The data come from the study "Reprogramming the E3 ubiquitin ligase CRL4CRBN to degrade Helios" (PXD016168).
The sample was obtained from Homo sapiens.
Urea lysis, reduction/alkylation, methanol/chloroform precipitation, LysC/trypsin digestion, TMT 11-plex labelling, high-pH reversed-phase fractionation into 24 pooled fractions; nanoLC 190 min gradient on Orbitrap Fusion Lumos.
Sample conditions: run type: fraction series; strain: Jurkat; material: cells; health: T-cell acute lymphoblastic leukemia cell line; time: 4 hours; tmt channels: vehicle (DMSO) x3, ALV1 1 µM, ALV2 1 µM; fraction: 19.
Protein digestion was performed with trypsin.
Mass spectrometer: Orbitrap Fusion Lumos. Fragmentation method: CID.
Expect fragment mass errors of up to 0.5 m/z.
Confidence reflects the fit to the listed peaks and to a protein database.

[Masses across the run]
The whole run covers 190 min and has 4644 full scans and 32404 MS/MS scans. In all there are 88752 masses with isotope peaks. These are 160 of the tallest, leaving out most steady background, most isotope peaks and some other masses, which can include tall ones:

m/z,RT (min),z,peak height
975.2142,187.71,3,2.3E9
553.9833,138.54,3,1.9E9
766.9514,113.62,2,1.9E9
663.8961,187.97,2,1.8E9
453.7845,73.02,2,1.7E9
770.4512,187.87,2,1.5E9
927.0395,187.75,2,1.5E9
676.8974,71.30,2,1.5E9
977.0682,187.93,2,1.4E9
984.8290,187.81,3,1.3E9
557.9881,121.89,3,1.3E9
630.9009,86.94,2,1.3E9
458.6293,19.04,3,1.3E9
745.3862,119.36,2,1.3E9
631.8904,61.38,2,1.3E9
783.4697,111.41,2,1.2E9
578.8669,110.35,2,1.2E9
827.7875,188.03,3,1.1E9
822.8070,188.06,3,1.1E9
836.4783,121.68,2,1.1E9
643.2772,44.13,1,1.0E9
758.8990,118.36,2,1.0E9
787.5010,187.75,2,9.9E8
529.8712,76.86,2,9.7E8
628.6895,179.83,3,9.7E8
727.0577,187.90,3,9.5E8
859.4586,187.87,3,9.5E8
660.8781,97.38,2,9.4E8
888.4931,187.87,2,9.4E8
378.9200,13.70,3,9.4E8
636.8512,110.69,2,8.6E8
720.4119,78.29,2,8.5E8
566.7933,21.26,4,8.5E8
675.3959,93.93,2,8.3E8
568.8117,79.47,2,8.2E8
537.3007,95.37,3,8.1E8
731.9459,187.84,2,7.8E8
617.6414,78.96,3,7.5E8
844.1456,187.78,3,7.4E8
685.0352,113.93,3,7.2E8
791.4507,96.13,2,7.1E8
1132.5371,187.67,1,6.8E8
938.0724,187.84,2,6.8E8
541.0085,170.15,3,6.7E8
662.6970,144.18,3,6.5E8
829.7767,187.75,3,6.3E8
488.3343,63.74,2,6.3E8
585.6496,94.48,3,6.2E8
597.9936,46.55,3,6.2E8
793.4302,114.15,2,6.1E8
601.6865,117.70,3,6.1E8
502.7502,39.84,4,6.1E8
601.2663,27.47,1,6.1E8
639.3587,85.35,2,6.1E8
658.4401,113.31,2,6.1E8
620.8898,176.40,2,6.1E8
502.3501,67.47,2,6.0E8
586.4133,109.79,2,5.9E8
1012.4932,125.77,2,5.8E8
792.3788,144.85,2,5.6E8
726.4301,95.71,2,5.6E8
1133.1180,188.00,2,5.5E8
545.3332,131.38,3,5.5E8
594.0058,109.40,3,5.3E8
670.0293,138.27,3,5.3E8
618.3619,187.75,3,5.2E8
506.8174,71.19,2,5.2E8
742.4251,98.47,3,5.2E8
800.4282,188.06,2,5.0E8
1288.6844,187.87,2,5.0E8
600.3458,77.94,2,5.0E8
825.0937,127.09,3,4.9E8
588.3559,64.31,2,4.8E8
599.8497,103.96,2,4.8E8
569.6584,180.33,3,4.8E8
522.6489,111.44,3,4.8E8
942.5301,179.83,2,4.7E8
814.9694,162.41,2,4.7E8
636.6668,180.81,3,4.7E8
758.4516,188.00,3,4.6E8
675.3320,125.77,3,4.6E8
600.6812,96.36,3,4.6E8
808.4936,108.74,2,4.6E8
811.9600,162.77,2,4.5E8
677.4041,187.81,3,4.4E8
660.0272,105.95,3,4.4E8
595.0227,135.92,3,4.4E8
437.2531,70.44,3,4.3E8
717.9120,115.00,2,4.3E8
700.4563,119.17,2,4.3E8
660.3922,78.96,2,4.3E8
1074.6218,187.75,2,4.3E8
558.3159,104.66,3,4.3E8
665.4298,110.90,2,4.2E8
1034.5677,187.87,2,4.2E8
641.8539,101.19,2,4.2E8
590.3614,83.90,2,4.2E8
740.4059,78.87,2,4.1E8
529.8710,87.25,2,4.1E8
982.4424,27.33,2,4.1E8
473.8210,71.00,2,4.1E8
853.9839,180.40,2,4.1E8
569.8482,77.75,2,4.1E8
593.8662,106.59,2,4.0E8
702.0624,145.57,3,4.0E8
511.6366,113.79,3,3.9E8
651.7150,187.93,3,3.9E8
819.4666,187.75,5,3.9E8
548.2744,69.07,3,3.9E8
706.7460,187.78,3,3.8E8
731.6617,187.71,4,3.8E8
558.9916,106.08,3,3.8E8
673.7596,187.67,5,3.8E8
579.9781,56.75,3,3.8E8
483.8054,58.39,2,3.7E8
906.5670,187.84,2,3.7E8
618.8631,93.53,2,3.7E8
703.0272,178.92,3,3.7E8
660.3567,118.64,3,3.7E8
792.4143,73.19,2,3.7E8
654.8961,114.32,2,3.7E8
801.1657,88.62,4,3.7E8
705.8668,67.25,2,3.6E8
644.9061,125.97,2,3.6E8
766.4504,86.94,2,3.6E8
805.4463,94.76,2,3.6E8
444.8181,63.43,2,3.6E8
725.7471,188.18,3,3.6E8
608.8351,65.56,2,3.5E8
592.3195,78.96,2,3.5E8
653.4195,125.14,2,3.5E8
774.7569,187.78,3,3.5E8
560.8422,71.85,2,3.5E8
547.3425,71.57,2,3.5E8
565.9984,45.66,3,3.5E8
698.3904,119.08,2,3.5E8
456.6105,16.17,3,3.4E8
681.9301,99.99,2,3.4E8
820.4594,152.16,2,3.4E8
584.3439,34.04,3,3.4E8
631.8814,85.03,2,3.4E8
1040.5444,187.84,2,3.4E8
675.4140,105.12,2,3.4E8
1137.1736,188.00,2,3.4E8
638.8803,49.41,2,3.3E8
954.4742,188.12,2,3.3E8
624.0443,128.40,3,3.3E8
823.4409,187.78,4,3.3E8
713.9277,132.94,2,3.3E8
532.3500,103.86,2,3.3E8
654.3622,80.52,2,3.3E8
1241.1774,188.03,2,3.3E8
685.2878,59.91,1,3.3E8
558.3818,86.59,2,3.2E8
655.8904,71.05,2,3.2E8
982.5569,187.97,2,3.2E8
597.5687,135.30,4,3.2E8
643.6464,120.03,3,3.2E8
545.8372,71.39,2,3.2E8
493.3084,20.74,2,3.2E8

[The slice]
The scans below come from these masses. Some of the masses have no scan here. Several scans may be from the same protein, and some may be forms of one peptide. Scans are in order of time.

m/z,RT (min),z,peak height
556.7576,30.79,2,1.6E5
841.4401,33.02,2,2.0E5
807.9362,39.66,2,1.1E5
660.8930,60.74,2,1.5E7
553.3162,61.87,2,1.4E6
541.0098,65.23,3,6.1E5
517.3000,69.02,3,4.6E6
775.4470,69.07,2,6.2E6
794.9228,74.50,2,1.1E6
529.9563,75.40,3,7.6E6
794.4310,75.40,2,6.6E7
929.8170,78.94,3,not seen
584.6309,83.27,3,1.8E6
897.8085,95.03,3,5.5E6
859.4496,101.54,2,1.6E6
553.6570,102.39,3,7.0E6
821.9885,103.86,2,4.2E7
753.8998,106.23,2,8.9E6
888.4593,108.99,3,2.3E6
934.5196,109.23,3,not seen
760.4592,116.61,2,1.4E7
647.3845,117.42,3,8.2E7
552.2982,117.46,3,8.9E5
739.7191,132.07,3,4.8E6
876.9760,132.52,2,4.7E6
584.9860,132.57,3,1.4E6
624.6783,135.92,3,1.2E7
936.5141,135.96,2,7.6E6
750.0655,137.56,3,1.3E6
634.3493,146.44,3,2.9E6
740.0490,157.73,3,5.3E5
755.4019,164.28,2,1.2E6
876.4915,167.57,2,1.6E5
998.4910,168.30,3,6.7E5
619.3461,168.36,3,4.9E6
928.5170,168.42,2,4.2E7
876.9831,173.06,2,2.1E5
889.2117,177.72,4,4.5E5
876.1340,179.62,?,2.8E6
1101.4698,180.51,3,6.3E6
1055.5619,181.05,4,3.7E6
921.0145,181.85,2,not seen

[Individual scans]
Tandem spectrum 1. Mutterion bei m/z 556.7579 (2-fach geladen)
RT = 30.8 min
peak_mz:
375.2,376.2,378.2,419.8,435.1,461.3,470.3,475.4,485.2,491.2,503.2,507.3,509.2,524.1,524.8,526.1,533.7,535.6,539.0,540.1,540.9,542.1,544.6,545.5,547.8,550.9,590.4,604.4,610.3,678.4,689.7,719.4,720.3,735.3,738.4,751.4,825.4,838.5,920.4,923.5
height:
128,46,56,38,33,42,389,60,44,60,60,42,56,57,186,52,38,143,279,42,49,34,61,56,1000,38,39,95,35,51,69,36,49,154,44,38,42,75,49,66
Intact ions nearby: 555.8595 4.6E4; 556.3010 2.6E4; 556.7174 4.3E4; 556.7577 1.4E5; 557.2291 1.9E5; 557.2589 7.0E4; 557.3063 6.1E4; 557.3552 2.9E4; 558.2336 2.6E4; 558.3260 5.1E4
Labelled peaks: prec-H2O 2+ (547.8), y8 2+ (470.3), y3 (375.2), y5 (604.4), y7 (838.5), b4-H2O (491.2), y4 (503.2), b4 (509.2), b6-H2O (720.3), b8-H2O (920.4), b6 (738.4), y4-H2O (485.2), b7 (825.4), y6 (751.4), b5 (610.3)
Peptide call: (+42.01)-MTSM(+15.99)TQSLR
Conf.: 70%
Lower-ranked matches: (+42.01)-M(+15.99)TSMTQSLR (confidence 30%)

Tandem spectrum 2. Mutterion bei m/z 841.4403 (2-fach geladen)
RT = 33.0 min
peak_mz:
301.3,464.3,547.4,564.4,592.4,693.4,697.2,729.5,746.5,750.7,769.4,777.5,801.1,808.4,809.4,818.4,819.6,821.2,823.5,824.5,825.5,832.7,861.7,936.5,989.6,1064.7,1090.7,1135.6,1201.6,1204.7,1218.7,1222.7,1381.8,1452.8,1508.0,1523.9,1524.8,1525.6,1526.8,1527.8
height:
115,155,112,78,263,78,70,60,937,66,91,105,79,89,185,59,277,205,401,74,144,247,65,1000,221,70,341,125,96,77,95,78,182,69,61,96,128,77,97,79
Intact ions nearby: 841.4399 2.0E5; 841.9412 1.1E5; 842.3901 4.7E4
Labelled peaks: b7 (936.5), y7 (746.5), y11 (1090.7), b3 (592.4), prec-H2O 2+ (832.7), y10 (989.6), y13 (1381.8), b2 (464.3), b9 (1135.6), b1 (301.3), y5 (547.4), y12-NH3 (1201.6), y12 (1218.7), a3 (564.4), b10 (1222.7), b4 (693.4), b10-H2O (1204.7), b8 (1064.7), b5 (750.7), y8 (861.7), b13 (1508.0), y7-NH3 (729.5)
Peptide call: (+229.16)-AYQTGADQASITAR
Conf.: 99%

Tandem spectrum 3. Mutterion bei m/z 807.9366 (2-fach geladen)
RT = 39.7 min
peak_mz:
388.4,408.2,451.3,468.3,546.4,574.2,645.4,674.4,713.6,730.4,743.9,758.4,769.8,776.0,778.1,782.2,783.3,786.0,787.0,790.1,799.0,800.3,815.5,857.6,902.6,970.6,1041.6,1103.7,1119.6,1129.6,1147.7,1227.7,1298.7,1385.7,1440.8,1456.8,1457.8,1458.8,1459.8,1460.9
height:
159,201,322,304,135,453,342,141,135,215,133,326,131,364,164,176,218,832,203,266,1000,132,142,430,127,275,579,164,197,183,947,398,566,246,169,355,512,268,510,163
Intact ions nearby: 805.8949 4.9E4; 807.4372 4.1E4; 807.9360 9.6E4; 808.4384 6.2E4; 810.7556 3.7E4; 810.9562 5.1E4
Labelled peaks: prec-H2O 2+ (799.0), b11 (1147.7), y11 (1041.6), y14 (1298.7), b4 (574.2), y9 (857.6), y13 (1227.7), b5 (645.4), b6 (758.4), y4-NH3 (451.3), y4 (468.3), y10 (970.6), a11 (1119.6), b11-H2O (1129.6), b14 (1440.8), b2 (388.4), b7 (815.5), a4 (546.4), y7 (713.6), b8 (902.6)
Peptide call: (+229.16)-SAGEALGSSGTPPVR
Conf.: 99%

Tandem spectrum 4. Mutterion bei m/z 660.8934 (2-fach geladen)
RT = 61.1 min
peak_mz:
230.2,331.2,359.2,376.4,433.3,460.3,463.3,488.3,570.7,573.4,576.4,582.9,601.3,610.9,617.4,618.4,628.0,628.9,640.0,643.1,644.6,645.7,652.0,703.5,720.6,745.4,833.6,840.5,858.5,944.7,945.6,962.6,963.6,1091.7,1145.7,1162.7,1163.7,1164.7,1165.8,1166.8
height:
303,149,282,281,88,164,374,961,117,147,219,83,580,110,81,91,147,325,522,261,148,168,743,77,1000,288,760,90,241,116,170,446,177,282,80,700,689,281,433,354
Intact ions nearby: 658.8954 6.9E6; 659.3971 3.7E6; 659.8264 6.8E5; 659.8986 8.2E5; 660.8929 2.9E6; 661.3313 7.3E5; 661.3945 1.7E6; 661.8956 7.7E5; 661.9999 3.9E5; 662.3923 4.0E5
Labelled peaks: y5 (720.6), b2 (488.3), y6 (833.6), prec-H2O 2+ (652.0), b3 (601.3), y7 (962.6), y2 (463.3), b5 (745.4), b1 (359.2), y1 (376.4), b6 (858.5), y3 (576.4), y7 13C (963.6), b7 (945.6), a2 (460.3), a1 (331.2), a3 (573.4), y7-H2O (944.7), b6-H2O (840.5), y5-NH3 (703.5)
Peptide call: (+229.16)-EEIGSLSK(+229.16)
Conf.: 99%

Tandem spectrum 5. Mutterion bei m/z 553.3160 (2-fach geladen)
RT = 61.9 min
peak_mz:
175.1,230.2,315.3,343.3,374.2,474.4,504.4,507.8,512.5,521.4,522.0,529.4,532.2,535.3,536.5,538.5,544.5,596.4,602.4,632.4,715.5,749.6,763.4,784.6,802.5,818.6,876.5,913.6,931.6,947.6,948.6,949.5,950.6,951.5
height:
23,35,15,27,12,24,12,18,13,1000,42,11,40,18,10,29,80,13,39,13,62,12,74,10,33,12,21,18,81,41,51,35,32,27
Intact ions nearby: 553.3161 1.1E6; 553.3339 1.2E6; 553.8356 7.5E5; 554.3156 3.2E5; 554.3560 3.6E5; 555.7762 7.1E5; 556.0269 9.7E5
Labelled peaks: b6 (931.6), prec-H2O 2+ (544.5), y6 (763.4), b4 (715.5), b3 (602.4), b5 (802.5), b1 (343.3), b2 (474.4), y1 (175.1), b6-H2O (913.6), a1 (315.3)
Peptide call: (+229.16)-IMQLSER
Conf.: 98%

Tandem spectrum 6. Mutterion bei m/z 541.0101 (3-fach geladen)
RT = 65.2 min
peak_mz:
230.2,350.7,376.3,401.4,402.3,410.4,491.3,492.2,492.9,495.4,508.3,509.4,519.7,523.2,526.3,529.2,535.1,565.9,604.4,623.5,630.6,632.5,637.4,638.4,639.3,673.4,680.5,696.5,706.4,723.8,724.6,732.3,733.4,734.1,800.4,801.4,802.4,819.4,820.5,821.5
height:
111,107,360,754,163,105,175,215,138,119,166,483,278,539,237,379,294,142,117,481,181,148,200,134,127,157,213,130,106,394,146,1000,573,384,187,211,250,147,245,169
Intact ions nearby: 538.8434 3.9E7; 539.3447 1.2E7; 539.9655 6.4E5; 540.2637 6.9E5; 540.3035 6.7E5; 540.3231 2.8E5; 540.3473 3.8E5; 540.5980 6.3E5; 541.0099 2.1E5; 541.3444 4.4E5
Labelled peaks: b3 2+ (401.4), b5 2+ (509.4), b7 2+ (623.5), y1 (376.3), prec-H2O 3+ (535.1), y5 (820.5), b3 (801.4), y2 (491.3), b6 2+ (565.9), y3 (604.4), b2 2+ (350.7)
Peptide call: (+229.16)-K(+229.16)LTSELDK(+229.16)
Conf.: 99%

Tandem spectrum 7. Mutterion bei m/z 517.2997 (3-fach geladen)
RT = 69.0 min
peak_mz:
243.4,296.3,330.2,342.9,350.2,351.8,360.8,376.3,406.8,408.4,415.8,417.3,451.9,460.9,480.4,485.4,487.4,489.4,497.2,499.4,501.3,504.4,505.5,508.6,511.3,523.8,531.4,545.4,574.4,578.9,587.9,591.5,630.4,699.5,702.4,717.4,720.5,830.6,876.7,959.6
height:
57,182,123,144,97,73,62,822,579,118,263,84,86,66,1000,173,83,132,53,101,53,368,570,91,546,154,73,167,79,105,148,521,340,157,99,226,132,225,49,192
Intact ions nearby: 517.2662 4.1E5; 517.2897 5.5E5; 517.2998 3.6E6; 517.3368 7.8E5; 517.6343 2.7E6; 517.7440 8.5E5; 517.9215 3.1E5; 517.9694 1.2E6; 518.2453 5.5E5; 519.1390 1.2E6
Labelled peaks: b7 2+ (480.4), y1 (376.3), b6-H2O 2+ (406.8), prec-H2O 3+ (511.3), y3 (591.5), y2 (504.4), b4 (630.4), b6 2+ (415.8), b5 (717.4), b6 (830.6), b7 (959.6), y3 2+ (296.3), b5-H2O (699.5), b8 2+ (523.8), b9 2+ (587.9), y4 (720.5), y5-H2O 2+ (408.4), b9-H2O 2+ (578.9), y4-H2O (702.4), b5-H2O 2+ (350.2), y6-H2O 2+ (451.9), y5 2+ (417.3), y2-NH3 (487.4), y3-NH3 (574.4), b3 (531.4), y6 2+ (460.9), y4 2+ (360.8), y7-H2O 2+ (501.3)
Peptide call: (+229.16)-DSVVSLESQK(+229.16)
Conf.: 99%

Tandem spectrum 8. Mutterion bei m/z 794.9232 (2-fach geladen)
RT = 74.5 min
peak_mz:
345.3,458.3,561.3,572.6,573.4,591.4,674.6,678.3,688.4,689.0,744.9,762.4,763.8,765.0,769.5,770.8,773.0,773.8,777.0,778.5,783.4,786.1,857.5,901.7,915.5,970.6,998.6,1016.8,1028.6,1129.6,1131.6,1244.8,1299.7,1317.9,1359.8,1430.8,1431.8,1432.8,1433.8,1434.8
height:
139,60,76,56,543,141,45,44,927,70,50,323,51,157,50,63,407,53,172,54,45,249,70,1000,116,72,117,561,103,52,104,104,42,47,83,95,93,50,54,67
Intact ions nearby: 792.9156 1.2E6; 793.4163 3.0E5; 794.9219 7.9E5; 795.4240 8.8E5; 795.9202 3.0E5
Labelled peaks: y8 (901.7), b4 (688.4), y9 (1016.8), b3 (573.4), prec-H2O 2+ (786.1), b1 (345.3), y9-H2O (998.6), b6 (915.5), y11 (1244.8), y10 (1131.6), b7 (1028.6), y5 (561.3), b2 (458.3), b8 (1129.6), y7-H2O (769.5), b10 (1317.9), b10-H2O (1299.7)
Peptide call: (+229.16)-DIDN(+0.98)NLITSTPR
Conf.: 99%

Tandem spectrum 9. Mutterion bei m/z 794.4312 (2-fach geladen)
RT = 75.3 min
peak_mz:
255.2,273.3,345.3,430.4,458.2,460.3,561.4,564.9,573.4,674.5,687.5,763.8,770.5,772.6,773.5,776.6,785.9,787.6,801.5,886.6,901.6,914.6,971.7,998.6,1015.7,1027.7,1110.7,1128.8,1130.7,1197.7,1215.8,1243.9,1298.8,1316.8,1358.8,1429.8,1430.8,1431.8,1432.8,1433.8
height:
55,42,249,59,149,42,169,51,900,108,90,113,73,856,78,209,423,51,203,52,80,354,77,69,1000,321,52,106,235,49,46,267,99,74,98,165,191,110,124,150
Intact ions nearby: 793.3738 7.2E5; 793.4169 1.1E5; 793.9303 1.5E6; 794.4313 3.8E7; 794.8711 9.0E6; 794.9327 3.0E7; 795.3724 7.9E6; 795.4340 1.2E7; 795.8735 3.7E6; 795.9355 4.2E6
Relative to scan 8, the neutral mass is about 0.98 Da lighter. The peaks in common include that scan's b1, b2, b3, y5 and y8.
Labelled peaks: y9 (1015.7), b3 (573.4), prec-H2O 2+ (785.9), b6 (914.6), b7 (1027.7), y11 (1243.9), b1 (345.3), y10 (1130.7), b5 (801.5), y5 (561.4), b2 (458.2), y6 (674.5), b8 (1128.8), b10-H2O (1298.8), b4 (687.5), y8 (901.6), b10 (1316.8), y7-NH3 (770.5), y9-NH3 (998.6), a2 (430.4), y2-NH3 (255.2), a6 (886.6), b8-H2O (1110.7), y7 (787.6), b9-H2O (1197.7), b9 (1215.8), y4 (460.3)
Peptide call: (+229.16)-DIDNNLITSTPR
Conf.: 99%

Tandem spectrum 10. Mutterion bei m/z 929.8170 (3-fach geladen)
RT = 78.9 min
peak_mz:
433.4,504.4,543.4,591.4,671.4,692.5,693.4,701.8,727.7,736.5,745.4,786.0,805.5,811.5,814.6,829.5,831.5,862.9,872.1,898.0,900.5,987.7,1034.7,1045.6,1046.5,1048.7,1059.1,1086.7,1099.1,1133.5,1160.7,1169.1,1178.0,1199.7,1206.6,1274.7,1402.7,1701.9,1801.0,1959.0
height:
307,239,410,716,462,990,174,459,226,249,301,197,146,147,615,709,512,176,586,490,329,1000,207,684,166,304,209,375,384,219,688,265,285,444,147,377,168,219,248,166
Labelled peaks: y8 (987.7), y5 (692.5), y4 (591.4), y6 (829.5), b8 (1160.7), b7 (1045.6), y14 2+ (814.6), y15 2+ (872.1), b5 (831.5), b4 (671.4), y10 (1199.7), b3 (543.4), b18 2+ (1099.1), b9 (1274.7), y9 (1086.7), y7 (900.5), y2 (433.4), b17 2+ (1048.7), b11 2+ (745.4), b20 2+ (1178.0), b20-H2O 2+ (1169.1), b11-H2O 2+ (736.5), b14 (1801.0), y3 (504.4), b19-H2O 2+ (1133.5), b13 (1701.9), y18 2+ (1059.1), b12-H2O 2+ (786.0), y15-H2O 2+ (862.9), b10 (1402.7), b16 (1959.0), b7 13C (1046.5), y6-H2O (811.5), b21 2+ (1206.6)
Peptide call: (+229.16)-EAIQC(+57.02)VDN(+0.98)NQSVLVSAHTSAGK(+229.16)
Conf.: 90%
Lower-ranked matches: (+229.16)-EAIQC(+57.02)VDNN(+0.98)QSVLVSAHTSAGK(+229.16) (confidence 5%)

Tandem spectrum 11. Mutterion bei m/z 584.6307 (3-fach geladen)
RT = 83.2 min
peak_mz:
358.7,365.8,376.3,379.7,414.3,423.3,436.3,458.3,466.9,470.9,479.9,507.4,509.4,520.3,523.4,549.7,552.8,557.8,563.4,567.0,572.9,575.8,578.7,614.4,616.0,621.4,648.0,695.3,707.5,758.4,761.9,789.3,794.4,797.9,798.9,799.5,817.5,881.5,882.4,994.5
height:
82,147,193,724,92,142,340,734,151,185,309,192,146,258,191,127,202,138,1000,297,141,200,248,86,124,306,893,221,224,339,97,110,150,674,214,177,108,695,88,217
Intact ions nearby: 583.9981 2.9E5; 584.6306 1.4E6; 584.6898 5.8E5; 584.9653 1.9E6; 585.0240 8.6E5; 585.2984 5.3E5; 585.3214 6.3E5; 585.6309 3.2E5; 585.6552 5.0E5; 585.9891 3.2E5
Labelled peaks: y10 2+ (648.0), b2 (458.3), b4 2+ (379.7), y7 (881.5), b5 2+ (436.3), b4 (758.4), b6 2+ (479.9), b3 (621.4), b7-H2O 2+ (520.3), prec-H2O 3+ (578.7), y5 (695.3), y8 (994.5), b6-H2O 2+ or y11 3+ (470.9), y6 (794.4), b11 2+ (789.3), y7 13C (882.4)
Peptide call: (+229.16)-LDYHISVQNMM(+15.99)R
Conf.: 50%
Lower-ranked matches: (+229.16)-LDYHISVQNM(+15.99)MR (confidence 50%)

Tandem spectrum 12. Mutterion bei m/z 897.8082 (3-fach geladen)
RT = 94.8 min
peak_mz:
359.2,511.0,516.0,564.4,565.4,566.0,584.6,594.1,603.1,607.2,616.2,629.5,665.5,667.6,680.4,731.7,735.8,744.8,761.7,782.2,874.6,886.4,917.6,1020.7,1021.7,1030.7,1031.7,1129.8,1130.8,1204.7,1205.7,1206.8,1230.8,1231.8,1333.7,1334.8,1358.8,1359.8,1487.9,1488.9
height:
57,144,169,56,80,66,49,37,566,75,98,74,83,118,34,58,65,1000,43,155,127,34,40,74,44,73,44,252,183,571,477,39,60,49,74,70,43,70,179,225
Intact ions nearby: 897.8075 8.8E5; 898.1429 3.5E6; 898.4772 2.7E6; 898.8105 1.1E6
Labelled peaks: b12 2+ (744.8), y9 (1204.7), y9 2+ (603.1), y9 13C (1205.7), b9 (1129.8), b9 13C (1130.8), b12 (1487.9), b8 2+ (516.0), y12 2+ (782.2), y7 2+ (511.0), y10 2+ (667.6), b10 2+ (616.2), y4 (665.5), b10-H2O 2+ (607.2), y7 (1020.7), y10 (1333.7), b4 (629.5), b8 (1030.7), y10 13C (1334.8), b10 (1230.8), y11 2+ (731.7), y3 (564.4), b10 13C (1231.8), b8 13C (1031.7), y7 13C (1021.7), b11 (1358.8), b7 (917.6)
Peptide call: (+229.16)-SVNVSSNLVTQEPSPEETSTK(+229.16)
Conf.: 99%

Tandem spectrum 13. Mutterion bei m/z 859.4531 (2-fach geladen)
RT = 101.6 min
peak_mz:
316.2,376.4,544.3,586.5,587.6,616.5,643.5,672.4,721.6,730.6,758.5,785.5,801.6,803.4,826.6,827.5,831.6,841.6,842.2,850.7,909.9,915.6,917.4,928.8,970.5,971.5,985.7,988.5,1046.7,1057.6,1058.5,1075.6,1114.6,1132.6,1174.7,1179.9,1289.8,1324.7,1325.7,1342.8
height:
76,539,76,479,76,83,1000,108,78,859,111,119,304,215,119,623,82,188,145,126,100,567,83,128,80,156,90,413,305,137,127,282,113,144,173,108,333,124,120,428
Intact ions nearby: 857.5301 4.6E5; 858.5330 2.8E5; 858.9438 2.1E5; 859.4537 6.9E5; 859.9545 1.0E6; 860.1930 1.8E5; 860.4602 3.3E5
Labelled peaks: y4 (643.5), y5 (730.6), y7 (915.6), y1 (376.4), y3 (586.5), b13 (1342.8), b9 (988.5), y10 (1289.8), y8 (1046.7), y6 (801.6), b10 (1075.6), b7 (803.4), y9 (1174.7), b9-NH3 (971.5), b11 (1132.6), b10-H2O (1057.6), prec-H2O 2+ (850.7), b13-H2O (1324.7), b7-H2O (785.5), b11-H2O (1114.6), y12 2+ (758.5), b6 (672.4), b8 (917.4), b9-H2O (970.5), b5 (544.3), y3 13C (587.6), b3 (316.2)
Peptide call: SDLIDQMNASGPIK(+229.16)
Conf.: 99%

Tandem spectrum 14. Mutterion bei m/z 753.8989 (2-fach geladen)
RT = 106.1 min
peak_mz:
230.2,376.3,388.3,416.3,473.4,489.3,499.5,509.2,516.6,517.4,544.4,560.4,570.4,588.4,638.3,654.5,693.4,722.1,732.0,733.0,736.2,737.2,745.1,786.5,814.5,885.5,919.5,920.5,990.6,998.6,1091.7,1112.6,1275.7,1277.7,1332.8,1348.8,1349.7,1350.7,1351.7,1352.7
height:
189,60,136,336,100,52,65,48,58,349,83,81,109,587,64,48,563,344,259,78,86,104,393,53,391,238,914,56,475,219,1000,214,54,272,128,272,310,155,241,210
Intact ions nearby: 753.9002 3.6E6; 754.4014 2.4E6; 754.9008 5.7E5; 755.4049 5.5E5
Labelled peaks: y10 (1091.7), y8 (919.5), b3 (588.4), y6 (693.4), y9 (990.6), prec-H2O 2+ (745.1), b5 (814.5), b2 (517.4), b1 (416.3), b6 (885.5), b7 (998.6), b8 (1112.6), a1 (388.3), b10 (1332.8), b3-H2O (570.4), a3 (560.4), b2-H2O (499.5), y8 13C (920.5), b9 (1275.7), a5 (786.5), a2 (489.3), y4 (509.2)
Peptide call: (+229.16)-WTAPEALNYGR
Conf.: 99%

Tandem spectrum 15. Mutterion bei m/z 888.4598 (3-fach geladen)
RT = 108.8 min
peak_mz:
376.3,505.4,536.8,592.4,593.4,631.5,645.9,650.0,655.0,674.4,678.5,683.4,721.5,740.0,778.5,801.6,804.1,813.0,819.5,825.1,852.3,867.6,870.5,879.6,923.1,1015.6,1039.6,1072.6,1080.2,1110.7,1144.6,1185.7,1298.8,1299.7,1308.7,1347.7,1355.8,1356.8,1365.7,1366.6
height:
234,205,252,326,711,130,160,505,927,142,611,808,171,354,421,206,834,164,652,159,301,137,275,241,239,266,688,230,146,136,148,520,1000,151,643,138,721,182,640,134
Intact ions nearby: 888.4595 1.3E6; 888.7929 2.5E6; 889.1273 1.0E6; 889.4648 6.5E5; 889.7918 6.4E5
Labelled peaks: b11 (1298.8), y10 2+ (655.0), b15-H2O 2+ (804.1), y11 2+ (683.4), b12 (1355.8), b10 2+ (593.4), y7 (1039.6), b6 (819.5), y10 (1308.7), y11 (1365.7), b12 2+ (678.5), b10 (1185.7), b11 2+ (650.0), y5 (778.5), y12 2+ (740.0), y3 (592.4), b8 (1015.6), b9 2+ (536.8), y6 (879.6), y16 2+ (923.1), y1 (376.3), b9 (1072.6), y2 (505.4), b12 13C (1356.8), y4 (721.5), b15 2+ (813.0), y14 2+ (825.1), b11 13C (1299.7), b20 2+ (1080.2), y11-H2O 2+ (674.4), y11-H2O (1347.7), y8 (1110.7), y11 13C (1366.6), b4 (631.5)
Peptide call: (+229.16)-ESANSTPVGILGPTAC(+57.02)TGESEK(+229.16)
Conf.: 99%

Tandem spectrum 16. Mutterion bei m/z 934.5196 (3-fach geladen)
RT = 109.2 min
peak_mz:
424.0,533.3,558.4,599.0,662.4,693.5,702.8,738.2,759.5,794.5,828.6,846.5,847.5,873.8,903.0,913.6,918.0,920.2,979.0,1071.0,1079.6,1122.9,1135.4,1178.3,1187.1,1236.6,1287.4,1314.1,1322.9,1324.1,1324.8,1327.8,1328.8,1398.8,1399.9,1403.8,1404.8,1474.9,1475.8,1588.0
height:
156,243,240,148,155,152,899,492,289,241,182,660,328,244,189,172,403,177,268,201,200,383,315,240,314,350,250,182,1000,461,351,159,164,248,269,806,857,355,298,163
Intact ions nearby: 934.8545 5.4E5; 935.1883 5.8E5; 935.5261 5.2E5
Labelled peaks: y11 2+ (702.8), y11 13C (1404.8), y11 (1403.8), b6 (846.5), y12 2+ (738.2), y20 2+ (1122.9), y12 (1474.9), y22 2+ (1236.6), b6 13C (847.5), b18 2+ (1135.4), y21 2+ (1187.1), y12 13C (1475.8), b5 (759.5), b12 13C (1399.9), y17 2+ (979.0), b12 (1398.8), y15 2+ (873.8), y5 (533.3), y13 2+ (794.5), b3 (558.4), b6-H2O (828.6), b22 2+ (1314.1), b11 13C (1328.8), y13 (1588.0), b11 (1327.8), b6 2+ (424.0), y6 (662.4), y11-H2O 2+ (693.5)
Peptide call: (+229.16)-TVQSNSPISALAPTGK(+229.16)EEGLSTR
Conf.: 99%

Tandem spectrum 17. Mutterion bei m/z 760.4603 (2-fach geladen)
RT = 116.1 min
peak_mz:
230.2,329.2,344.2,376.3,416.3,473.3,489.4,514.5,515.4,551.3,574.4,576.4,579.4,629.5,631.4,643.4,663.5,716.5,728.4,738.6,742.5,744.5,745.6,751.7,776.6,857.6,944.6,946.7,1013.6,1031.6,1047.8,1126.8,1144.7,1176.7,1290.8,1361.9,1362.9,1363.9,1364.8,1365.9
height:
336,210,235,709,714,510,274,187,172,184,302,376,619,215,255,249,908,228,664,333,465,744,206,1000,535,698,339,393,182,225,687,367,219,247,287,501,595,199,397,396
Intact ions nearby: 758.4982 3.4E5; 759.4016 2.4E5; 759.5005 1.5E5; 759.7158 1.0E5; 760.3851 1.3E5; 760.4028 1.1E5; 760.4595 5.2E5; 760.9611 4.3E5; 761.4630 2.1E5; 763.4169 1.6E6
Labelled peaks: prec-H2O 2+ (751.7), y4 (663.5), b5 (744.5), y1 (376.3), b6 (857.6), y8 (1047.8), y5 (776.6), b2 (473.3), y7 (946.7), y3 (576.4), b7 (944.6), b3 (574.4), y2 (489.4), b4 (631.4), y9 (1176.7), b1 (344.2), a5 (716.5), b8 (1031.6), b9 (1144.7), b5 13C (745.6), b8-H2O (1013.6)
Peptide call: (+229.16)-NETGLLSSIK(+229.16)
Conf.: 99%

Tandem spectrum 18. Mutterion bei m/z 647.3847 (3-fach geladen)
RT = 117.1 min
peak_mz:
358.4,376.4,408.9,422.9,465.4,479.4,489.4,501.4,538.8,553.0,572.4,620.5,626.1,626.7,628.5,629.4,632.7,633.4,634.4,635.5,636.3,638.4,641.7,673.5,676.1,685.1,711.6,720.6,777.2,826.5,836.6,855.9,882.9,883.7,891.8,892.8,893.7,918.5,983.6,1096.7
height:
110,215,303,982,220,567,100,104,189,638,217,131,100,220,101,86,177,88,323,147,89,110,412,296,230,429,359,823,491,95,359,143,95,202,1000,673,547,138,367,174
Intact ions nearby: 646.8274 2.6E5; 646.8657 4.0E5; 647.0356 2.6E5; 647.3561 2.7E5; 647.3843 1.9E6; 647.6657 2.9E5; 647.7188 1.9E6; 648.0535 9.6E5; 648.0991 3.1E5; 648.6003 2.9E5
Labelled peaks: b3 2+ (422.9), b8 2+ (720.6), b5 2+ (553.0), b4 2+ (479.4), b9 2+ (777.2), b7 2+ (685.1), prec-H2O 3+ (641.7), y8 (983.6), y7 (836.6), b8-H2O 2+ (711.6), b6 2+ (634.4), y6 (673.5), b7-H2O 2+ (676.1), y5 (572.4), b11 2+ (883.7), y9 (1096.7), b2 2+ (358.4), y4 (501.4), b10 2+ or b3-H2O (826.5)
Peptide call: (+229.16)-K(+229.16)QEIFYTAIVNR
Conf.: 99%

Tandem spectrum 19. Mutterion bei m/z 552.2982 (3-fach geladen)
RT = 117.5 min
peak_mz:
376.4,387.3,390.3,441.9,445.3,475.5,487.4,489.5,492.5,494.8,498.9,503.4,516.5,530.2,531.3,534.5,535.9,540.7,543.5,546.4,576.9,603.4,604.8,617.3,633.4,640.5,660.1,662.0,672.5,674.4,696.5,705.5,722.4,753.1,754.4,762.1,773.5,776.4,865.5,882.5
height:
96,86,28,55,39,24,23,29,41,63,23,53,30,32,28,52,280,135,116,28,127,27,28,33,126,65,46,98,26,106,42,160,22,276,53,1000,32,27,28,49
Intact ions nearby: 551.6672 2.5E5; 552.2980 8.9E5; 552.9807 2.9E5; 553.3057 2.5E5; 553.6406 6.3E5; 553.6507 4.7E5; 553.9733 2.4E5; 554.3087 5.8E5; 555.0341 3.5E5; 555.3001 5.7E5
Labelled peaks: b12 2+ (762.1), b12-H2O 2+ (753.1), b11 2+ (705.5), b8 2+ (576.9), b9 2+ (633.4), b4 (674.4), b10 2+ (662.0), b5 2+ (387.3), y6 (640.5), y8 2+ (441.9), y5 (503.4), y7 (754.4), y8 (882.5), b5 (773.5), y4 (390.3), y8-NH3 (865.5), b3 (603.4)
Peptide call: (+229.16)-MIEAVQNHIGSLN
Conf.: 99%

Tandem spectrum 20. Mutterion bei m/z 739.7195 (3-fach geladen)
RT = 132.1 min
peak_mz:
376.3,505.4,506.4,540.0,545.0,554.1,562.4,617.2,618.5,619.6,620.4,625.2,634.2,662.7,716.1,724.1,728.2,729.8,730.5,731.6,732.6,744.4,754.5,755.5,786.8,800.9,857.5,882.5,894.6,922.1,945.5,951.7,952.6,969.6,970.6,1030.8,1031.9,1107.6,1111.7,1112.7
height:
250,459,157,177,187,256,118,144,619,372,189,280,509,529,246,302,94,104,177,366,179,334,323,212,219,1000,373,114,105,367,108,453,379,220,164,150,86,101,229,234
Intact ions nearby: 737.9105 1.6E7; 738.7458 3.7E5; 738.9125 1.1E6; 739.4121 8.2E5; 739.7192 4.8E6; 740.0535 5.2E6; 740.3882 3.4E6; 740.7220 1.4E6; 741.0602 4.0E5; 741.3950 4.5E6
Labelled peaks: b11 2+ (800.9), y3 (618.5), b9 2+ (662.7), b8 2+ (634.2), y2 (505.4), y6 (951.7), y4 (731.6), b4 (754.5), y8 2+ or b8-H2O 2+ (625.2), b7 2+ (554.1), y1 (376.3), y7 (1111.7), b6 (969.6), b7-H2O 2+ (545.0), b6 13C (970.6), y2 13C (506.4), b5 (882.5), y5 (894.6)
Peptide call: (+229.16)-VYFDQSHC(+57.02)GYLLEK(+229.16)
Conf.: 99%

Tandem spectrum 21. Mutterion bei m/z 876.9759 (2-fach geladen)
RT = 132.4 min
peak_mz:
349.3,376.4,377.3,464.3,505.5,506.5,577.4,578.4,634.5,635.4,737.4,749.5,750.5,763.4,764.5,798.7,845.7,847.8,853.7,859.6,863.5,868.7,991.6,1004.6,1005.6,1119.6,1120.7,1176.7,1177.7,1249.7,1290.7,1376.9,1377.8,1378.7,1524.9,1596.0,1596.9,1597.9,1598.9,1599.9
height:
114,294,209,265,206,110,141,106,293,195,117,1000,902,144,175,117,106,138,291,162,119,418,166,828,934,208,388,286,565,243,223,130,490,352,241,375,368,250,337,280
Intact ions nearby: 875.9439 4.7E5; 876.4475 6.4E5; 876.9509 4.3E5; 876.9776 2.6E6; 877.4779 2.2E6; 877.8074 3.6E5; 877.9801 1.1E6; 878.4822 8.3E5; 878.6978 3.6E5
Labelled peaks: b5 (749.5), y6 (1004.6), b10 (1377.8), b10 13C (1378.7), y1 (376.4), y3 or b4 (634.5), y8 (1176.7), b2 (464.3), b1 (377.3), y7 or b8 (1119.6), y2 (505.5), y4 (763.4), b3 (577.4), y10 (1376.9), a1 (349.3)
Peptide call: (+229.16)-FSIGDLQEEEK(+229.16)
Conf.: 99%

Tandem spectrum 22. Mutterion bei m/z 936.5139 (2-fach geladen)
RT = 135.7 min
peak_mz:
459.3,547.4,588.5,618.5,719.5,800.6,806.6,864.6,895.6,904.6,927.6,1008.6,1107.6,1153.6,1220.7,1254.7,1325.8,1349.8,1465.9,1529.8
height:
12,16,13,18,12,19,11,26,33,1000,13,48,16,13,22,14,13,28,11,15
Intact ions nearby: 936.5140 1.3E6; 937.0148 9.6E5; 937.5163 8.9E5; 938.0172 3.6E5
Labelled peaks: b8 (1008.6), b11 (1349.8), y5 (864.6), b10 (1220.7), b4 (618.5), b3 (547.4), b9 (1107.6), b5 (719.5), b6 (806.6)
Peptide call: (+229.16)-LGFATSSDVIEM(+15.99)K(+229.16)
Conf.: 90%

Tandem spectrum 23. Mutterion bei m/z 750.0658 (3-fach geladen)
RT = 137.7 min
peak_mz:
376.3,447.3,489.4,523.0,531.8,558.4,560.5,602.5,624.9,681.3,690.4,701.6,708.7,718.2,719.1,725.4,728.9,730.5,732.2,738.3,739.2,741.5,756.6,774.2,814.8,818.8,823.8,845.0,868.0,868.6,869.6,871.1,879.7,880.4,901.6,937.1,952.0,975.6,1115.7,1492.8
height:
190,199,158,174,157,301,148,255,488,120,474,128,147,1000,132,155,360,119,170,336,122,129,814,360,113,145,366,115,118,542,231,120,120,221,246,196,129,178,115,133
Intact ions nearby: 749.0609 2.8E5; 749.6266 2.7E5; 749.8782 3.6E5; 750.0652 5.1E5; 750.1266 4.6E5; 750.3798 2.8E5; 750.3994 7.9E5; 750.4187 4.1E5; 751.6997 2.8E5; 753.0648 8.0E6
Labelled peaks: y7 (756.6), b11 2+ (624.9), b12 2+ (690.4), b13-H2O 2+ (738.3), b3 or y10 2+ (558.4), y8 (869.6), y4 (447.3), b8 (975.6), y5 (560.5), b13 (1492.8), b12-H2O 2+ (681.3), b5 (730.5), b15 2+ (845.0), y10 (1115.7)
Peptide call: (+229.16)-VTQATSSASADMLPVITGNR
Conf.: 90%

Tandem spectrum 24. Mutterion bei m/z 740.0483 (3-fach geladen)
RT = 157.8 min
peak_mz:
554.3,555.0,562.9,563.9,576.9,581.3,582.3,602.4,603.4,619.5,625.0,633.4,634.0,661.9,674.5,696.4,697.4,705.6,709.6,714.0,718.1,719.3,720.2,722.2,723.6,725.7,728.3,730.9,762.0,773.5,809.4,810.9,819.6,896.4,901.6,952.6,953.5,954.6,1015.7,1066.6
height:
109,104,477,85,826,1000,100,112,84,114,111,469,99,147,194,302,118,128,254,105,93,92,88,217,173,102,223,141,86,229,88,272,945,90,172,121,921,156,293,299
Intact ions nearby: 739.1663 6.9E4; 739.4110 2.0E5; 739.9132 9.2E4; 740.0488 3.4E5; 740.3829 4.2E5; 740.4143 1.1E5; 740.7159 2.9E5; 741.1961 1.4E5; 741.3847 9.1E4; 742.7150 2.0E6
Relative to scan 19, the neutral mass is about 563.25 Da heavier. Shared peaks include scan 19's b4, b5, b8 2+, b9 2+, b10 2+, b11 2+ and b12 2+. Moved by the same mass, divided by the ion's charge: that scan's y4 to 953.5 (y8 here), y5 to 1066.6 (y9 here), y8 2+ to 723.6 (y12 2+ here).
Labelled peaks: y4 (581.3), b13 2+ (819.6), y8 (953.5), b8 2+ (576.9), b9 2+ (633.4), y5 (696.4), y9 (1066.6), b7 (1015.7), b5 (773.5), b4 (674.5), y12 2+ (723.6), b6 (901.6), y8 13C (954.6), b10 2+ (661.9), b11 2+ (705.6), y5 13C (697.4), y10 2+ (602.4), y4 13C (582.3), y7 (896.4), y6 (809.4), b12 2+ (762.0)
Peptide call: (+229.16)-MIEAVQNHIGSLN(+0.98)WGYR
Conf.: 99%

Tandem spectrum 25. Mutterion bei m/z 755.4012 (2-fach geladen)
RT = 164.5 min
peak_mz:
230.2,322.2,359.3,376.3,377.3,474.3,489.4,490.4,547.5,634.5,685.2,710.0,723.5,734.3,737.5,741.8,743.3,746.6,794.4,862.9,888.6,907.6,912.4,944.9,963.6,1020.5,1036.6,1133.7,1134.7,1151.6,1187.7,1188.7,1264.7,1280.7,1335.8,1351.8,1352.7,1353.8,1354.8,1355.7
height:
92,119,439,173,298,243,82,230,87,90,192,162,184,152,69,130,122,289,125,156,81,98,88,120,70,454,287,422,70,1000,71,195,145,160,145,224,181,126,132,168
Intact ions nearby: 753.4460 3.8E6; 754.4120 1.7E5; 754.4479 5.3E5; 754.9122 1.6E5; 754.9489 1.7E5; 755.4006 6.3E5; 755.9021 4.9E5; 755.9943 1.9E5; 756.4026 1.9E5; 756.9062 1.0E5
Labelled peaks: b8 (1151.6), y9 (1020.5), y3 (359.3), y10 (1133.7), b1 (377.3), prec-H2O 2+ (746.6), b7 (1036.6), y4 (474.3), b2 (490.4), b9 (1264.7), b10 (1335.8), b5 (794.4), b6 (907.6), b4 (634.5), b3 (547.5), y8 (963.6), y10 13C (1134.7)
Peptide call: (+229.16)-FLGSC(+57.02)LEDLAR
Conf.: 99%

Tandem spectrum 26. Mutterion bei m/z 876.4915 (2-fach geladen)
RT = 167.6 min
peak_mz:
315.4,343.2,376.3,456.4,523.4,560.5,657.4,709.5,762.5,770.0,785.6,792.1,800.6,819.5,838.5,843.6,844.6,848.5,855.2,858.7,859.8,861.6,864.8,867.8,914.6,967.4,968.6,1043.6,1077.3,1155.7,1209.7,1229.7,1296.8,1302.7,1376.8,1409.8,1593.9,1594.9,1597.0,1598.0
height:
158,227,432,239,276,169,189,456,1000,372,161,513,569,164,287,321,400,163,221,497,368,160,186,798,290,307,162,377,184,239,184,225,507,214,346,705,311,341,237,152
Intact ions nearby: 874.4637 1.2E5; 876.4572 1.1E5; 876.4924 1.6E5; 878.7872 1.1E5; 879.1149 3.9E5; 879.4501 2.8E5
Labelled peaks: prec-H2O 2+ (867.8), y9 (1409.8), y8 (1296.8), y3 (709.5), y1 (376.3), b7 (1043.6), b9 (1376.8), y5 (967.4), b6 (914.6), y4 (838.5), y2 (523.4), b2 (456.4), b1 (343.2), b8 (1229.7), b4 (657.4), y7 (1209.7), y5 13C (968.6), b5 (785.6), a1 (315.4)
Peptide call: (+229.16)-ILSNQEEWFK(+229.16)
Conf.: 99%

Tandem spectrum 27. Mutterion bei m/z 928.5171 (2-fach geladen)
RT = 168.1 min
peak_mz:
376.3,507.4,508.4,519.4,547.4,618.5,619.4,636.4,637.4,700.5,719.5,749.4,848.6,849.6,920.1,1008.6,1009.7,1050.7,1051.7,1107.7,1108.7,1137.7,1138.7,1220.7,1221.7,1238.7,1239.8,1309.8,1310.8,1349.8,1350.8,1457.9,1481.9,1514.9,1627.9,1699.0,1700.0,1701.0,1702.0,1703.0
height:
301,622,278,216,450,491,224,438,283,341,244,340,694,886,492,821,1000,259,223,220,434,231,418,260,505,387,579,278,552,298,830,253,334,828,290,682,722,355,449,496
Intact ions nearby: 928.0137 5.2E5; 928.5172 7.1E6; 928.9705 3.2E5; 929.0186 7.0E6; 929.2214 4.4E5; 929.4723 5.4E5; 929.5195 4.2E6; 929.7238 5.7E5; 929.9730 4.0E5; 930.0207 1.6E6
Compared with scan 22, the neutral mass is about 15.99 Da lighter. Recurring here: that scan's b3, b4, b5, b8, b9, b10 and b11. Moved by the same mass: scan 22's y5 to 848.6.
Labelled peaks: b8 (1008.6), y5 (848.6), y2 (507.4), b4 (618.5), b3 (547.4), y3 (636.4), y9 (1238.7), y4 (749.4), y1 (376.3), b11 (1349.8), y2 13C (508.4), y10 (1309.8), b10 (1220.7), y7 (1050.7), b5 (719.5), y8 (1137.7), b9 (1107.7), a3 (519.4)
Peptide call: (+229.16)-LGFATSSDVIEMK(+229.16)
Conf.: 99%

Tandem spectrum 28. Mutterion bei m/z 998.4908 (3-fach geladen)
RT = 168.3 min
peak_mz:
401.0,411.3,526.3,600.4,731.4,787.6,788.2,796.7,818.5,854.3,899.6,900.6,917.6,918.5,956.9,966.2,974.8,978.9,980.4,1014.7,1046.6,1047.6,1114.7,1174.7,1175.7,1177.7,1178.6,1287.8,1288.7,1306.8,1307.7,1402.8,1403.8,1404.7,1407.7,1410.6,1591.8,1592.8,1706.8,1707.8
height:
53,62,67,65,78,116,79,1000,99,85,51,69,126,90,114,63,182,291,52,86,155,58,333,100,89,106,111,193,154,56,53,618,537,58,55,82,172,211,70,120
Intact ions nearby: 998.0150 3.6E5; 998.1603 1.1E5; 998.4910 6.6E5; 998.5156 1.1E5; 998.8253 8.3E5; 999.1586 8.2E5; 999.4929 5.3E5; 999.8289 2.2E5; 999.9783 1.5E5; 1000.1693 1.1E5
Labelled peaks: y13 2+ (796.7), b10 (1402.8), b10 13C (1403.8), y13 13C (1592.8), b9 (1287.8), y16 2+ (974.8), y13 (1591.8), b7 (1046.6), b6 (917.6), y13-H2O 2+ (787.6), y9 (1177.7), b8 (1174.7), b5 (818.5), b6 13C (918.5), b8 13C (1175.7), y8 (1014.7), y14 2+ (854.3), b22 2+ (1410.6), b4 (731.4), y14 (1706.8), y4 (526.3), b3 (600.4), y3 (411.3), y10 (1306.8), y11 (1407.7), y10 13C (1307.7), b6-H2O (899.6)
Peptide call: (+229.16)-EIQMSVEQIDPSTEYNNFIDVHR
Conf.: 99%

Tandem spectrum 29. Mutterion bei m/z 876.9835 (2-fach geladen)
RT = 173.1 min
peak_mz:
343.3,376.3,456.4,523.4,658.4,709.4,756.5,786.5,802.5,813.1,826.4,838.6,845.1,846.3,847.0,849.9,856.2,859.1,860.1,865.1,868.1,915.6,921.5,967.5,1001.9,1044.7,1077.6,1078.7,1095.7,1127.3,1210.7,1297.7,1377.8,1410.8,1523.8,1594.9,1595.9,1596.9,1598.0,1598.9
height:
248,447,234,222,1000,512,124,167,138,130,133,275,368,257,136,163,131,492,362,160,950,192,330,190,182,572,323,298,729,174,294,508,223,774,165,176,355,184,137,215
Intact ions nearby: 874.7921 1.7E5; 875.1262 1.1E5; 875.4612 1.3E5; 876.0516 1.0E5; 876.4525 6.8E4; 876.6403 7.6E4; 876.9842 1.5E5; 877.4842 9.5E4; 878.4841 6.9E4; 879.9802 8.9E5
Against scan 26, the neutral mass is about 0.98 Da heavier. Shared peaks include that scan's b1, b2, y1, y2, y3, y4 and y5.
Labelled peaks: b4 (658.4), prec-H2O 2+ (868.1), y9 (1410.8), y6 (1095.7), b7 (1044.7), y3 (709.4), y8 (1297.7), y1 (376.3), y7 (1210.7), y4 (838.6), b1 (343.3), b2 (456.4), b9 (1377.8), y2 (523.4), b6 (915.6), y5 (967.5), b5 (786.5)
Peptide call: (+229.16)-ILSN(+0.98)QEEWFK(+229.16)
Conf.: 99%

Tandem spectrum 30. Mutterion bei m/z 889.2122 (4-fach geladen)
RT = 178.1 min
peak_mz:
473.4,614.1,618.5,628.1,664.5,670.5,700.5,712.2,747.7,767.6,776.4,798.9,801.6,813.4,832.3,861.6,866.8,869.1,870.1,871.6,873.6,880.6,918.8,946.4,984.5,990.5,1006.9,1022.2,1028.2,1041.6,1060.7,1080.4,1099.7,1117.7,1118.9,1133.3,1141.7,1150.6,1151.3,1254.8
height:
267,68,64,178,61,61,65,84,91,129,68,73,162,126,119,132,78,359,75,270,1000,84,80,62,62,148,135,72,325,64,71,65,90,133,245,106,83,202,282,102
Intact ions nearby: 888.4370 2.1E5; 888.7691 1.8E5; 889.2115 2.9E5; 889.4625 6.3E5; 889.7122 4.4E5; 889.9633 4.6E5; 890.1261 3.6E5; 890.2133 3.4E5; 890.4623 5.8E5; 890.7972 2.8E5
Labelled peaks: b24 3+ (1028.2), y2 (473.4), y17 2+ (1150.6), b9 2+ (628.1), y5 (801.6), b23 3+ (990.5), b8 (1117.7), y17 3+ (767.6), y18 3+ or b12 2+ (813.4), b19 3+ (832.3), b9 (1254.8), b8-H2O (1099.7), y17-H2O 2+ (1141.7), b21 3+ (918.8), y15 2+ (1022.2), y7 (1060.7), y4 (700.5), b16 2+ (1080.4), b3 (618.5)
Peptide call: (+229.16)-QLFLEGSLHPC(+57.02)NILM(+15.99)C(+57.02)PHTC(+57.02)VTNLPK(+229.16)
Conf.: 90%

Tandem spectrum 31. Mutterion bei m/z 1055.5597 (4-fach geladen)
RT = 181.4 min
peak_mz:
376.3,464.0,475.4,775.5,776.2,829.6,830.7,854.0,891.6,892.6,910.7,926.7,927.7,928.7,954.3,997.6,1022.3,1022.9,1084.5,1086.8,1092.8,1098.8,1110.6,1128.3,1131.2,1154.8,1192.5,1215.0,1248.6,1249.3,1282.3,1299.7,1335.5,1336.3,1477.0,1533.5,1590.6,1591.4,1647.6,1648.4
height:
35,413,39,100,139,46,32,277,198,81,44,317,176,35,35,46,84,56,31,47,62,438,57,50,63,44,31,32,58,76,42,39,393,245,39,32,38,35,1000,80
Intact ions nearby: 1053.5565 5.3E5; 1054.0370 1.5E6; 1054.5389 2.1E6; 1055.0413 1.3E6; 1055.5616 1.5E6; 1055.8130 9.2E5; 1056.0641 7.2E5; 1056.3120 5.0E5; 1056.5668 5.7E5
Labelled peaks: b30 2+ (1647.6), y7 2+ (464.0), b24 2+ (1335.5), y7 (926.7), y14 2+ (854.0), b6 (891.6), y7 13C (927.7), y13 2+ (776.2), b6 13C (892.6), y31 3+ (1110.6), y17 2+ (997.6), y6 (829.6), y9 (1154.8), y15 2+ (910.7), y2 (475.4), b27 2+ (1477.0), b10 (1299.7), y16 2+ (954.3), y1 (376.3), b28 2+ (1533.5), y6 13C (830.7)
Peptide call: (+229.16)-IENFSAPPDVTTTTSSSSSSSSIRPAN(+0.98)IDLPPSGIVK(+229.16)
Conf.: 20%
Lower-ranked matches: (+229.16)-IENFSAPPDVTTTTSSSSSSSSIR(+0.98)PANIDLPPSGIVK(+229.16) (confidence 20%)

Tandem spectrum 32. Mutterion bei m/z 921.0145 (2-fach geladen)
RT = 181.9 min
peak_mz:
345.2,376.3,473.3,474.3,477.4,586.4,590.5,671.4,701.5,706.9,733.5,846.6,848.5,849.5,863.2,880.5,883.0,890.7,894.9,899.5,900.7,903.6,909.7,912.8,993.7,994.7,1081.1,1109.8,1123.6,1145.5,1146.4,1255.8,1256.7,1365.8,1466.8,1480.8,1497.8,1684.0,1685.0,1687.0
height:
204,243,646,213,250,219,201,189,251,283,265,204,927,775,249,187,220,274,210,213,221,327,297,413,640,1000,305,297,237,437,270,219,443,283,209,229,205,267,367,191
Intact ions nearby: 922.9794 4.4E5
Labelled peaks: b5 (848.5), b2 (473.3), y6 (993.7), b4 (733.5), y4-NH3 (701.5), y2 (477.4), y1 (376.3), b7 (1123.6), b3 (586.4), y8 (1255.8), b2 13C (474.3), y5 (846.6), b1 (345.2), y3 (590.5)
Peptide call: (+229.16)-DQLFDFQQLTK(+229.16)
Conf.: 99%

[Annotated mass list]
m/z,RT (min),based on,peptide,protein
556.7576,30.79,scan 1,(+42.01)-MTSM(+15.99)TQSLR (site uncertain),ACOT13
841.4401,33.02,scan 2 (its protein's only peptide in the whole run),(+229.16)-AYQTGADQASITAR,DIABLO (rests on one peptide)
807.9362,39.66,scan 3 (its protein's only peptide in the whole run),(+229.16)-SAGEALGSSGTPPVR,MRTFA (rests on one peptide)
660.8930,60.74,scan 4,(+229.16)-EEIGSLSK(+229.16),SLK
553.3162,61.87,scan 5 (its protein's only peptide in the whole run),(+229.16)-IMQLSER,TATDN3 (rests on one peptide)
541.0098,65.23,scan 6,(+229.16)-K(+229.16)LTSELDK(+229.16),CDC42BPA
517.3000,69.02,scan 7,(+229.16)-DSVVSLESQK(+229.16),SRFBP1
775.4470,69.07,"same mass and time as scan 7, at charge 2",(+229.16)-DSVVSLESQK(+229.16),SRFBP1
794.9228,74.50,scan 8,(+229.16)-DIDN(+0.98)NLITSTPR,CTDSPL2
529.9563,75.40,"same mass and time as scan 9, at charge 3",(+229.16)-DIDNNLITSTPR,CTDSPL2
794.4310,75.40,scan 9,(+229.16)-DIDNNLITSTPR,CTDSPL2
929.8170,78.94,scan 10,(+229.16)-EAIQC(+57.02)VDN(+0.98)NQSVLVSAHTSAGK(+229.16) (site uncertain),MTREX
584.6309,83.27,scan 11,(+229.16)-LDYHISVQNMM(+15.99)R (site uncertain),ATP5PB
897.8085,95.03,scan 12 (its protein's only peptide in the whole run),(+229.16)-SVNVSSNLVTQEPSPEETSTK(+229.16),ZNF184 (rests on one peptide)
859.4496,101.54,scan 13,SDLIDQMNASGPIK(+229.16),HELLS
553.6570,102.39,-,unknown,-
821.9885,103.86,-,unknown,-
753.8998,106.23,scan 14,(+229.16)-WTAPEALNYGR,FER (or a close relative)
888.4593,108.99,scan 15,(+229.16)-ESANSTPVGILGPTAC(+57.02)TGESEK(+229.16),ZCCHC2
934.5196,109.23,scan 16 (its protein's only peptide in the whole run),(+229.16)-TVQSNSPISALAPTGK(+229.16)EEGLSTR,VAPB (rests on one peptide)
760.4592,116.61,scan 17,(+229.16)-NETGLLSSIK(+229.16),CTDSPL2
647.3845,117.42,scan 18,(+229.16)-K(+229.16)QEIFYTAIVNR,HELLS
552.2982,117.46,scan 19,(+229.16)-MIEAVQNHIGSLN,TXNRD1
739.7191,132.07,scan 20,(+229.16)-VYFDQSHC(+57.02)GYLLEK(+229.16),CCAR1
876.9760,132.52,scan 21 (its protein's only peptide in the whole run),(+229.16)-FSIGDLQEEEK(+229.16),MBIP (rests on one peptide)
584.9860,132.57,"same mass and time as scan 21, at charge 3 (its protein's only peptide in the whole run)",(+229.16)-FSIGDLQEEEK(+229.16),MBIP (rests on one peptide)
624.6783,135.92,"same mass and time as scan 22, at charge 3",(+229.16)-LGFATSSDVIEM(+15.99)K(+229.16),MTREX
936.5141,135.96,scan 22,(+229.16)-LGFATSSDVIEM(+15.99)K(+229.16),MTREX
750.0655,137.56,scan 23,(+229.16)-VTQATSSASADMLPVITGNR,INPP4A
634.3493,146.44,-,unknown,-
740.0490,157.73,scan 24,(+229.16)-MIEAVQNHIGSLN(+0.98)WGYR,TXNRD1
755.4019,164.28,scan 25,(+229.16)-FLGSC(+57.02)LEDLAR,ZCCHC2
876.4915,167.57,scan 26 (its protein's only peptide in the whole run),(+229.16)-ILSNQEEWFK(+229.16),GRAP2 (rests on one peptide)
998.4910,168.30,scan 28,(+229.16)-EIQMSVEQIDPSTEYNNFIDVHR,FER
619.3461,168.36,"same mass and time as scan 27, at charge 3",(+229.16)-LGFATSSDVIEMK(+229.16),MTREX
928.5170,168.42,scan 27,(+229.16)-LGFATSSDVIEMK(+229.16),MTREX
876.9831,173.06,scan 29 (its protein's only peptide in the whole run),(+229.16)-ILSN(+0.98)QEEWFK(+229.16),GRAP2 (rests on one peptide)
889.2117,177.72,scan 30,(+229.16)-QLFLEGSLHPC(+57.02)NILM(+15.99)C(+57.02)PHTC(+57.02)VTNLPK(+229.16),DIP2B
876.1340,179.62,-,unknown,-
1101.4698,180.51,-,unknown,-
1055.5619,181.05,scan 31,(+229.16)-IENFSAPPDVTTTTSSSSSSSSIRPAN(+0.98)IDLPPSGIVK(+229.16) (only a guess),"DIP2B, if the peptide is right"
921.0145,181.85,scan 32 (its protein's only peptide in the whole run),(+229.16)-DQLFDFQQLTK(+229.16),SCLT1 (rests on one peptide)

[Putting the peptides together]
- Scans 8, 9 and 17: 2 peptides of CTD small phosphatase-like protein 2 (CTDSPL2, Q05D32). These scans cover residues 44-53 and 77-88 of its 466 residues.
- Scans 10, 22 and 27: 2 peptides of Exosome RNA helicase MTR4 (MTREX, P42285). These scans cover residues 146-167 and 861-873 of its 1042 residues.
- Scans 13 and 18: 2 peptides of Lymphoid-specific helicase (HELLS, Q9NRZ9). These scans cover residues 475-486 and 804-817 of its 838 residues.
- Scans 14 and 28: 2 peptides of Tyrosine-protein kinase Fer (FER, P16591). These scans cover residues 246-268 and 726-736 of its 822 residues. 1 of the peptides could also come from a close relative.
- Scans 15 and 25: 2 peptides of Zinc finger CCHC domain-containing protein 2 (ZCCHC2, Q9C0B9). These scans cover residues 129-139 and 763-784 of its 1178 residues.
- Scans 19 and 24: 2 peptides of Thioredoxin reductase 1, cytoplasmic (TXNRD1, Q16881). These scans cover residues 251-267 of its 649 residues.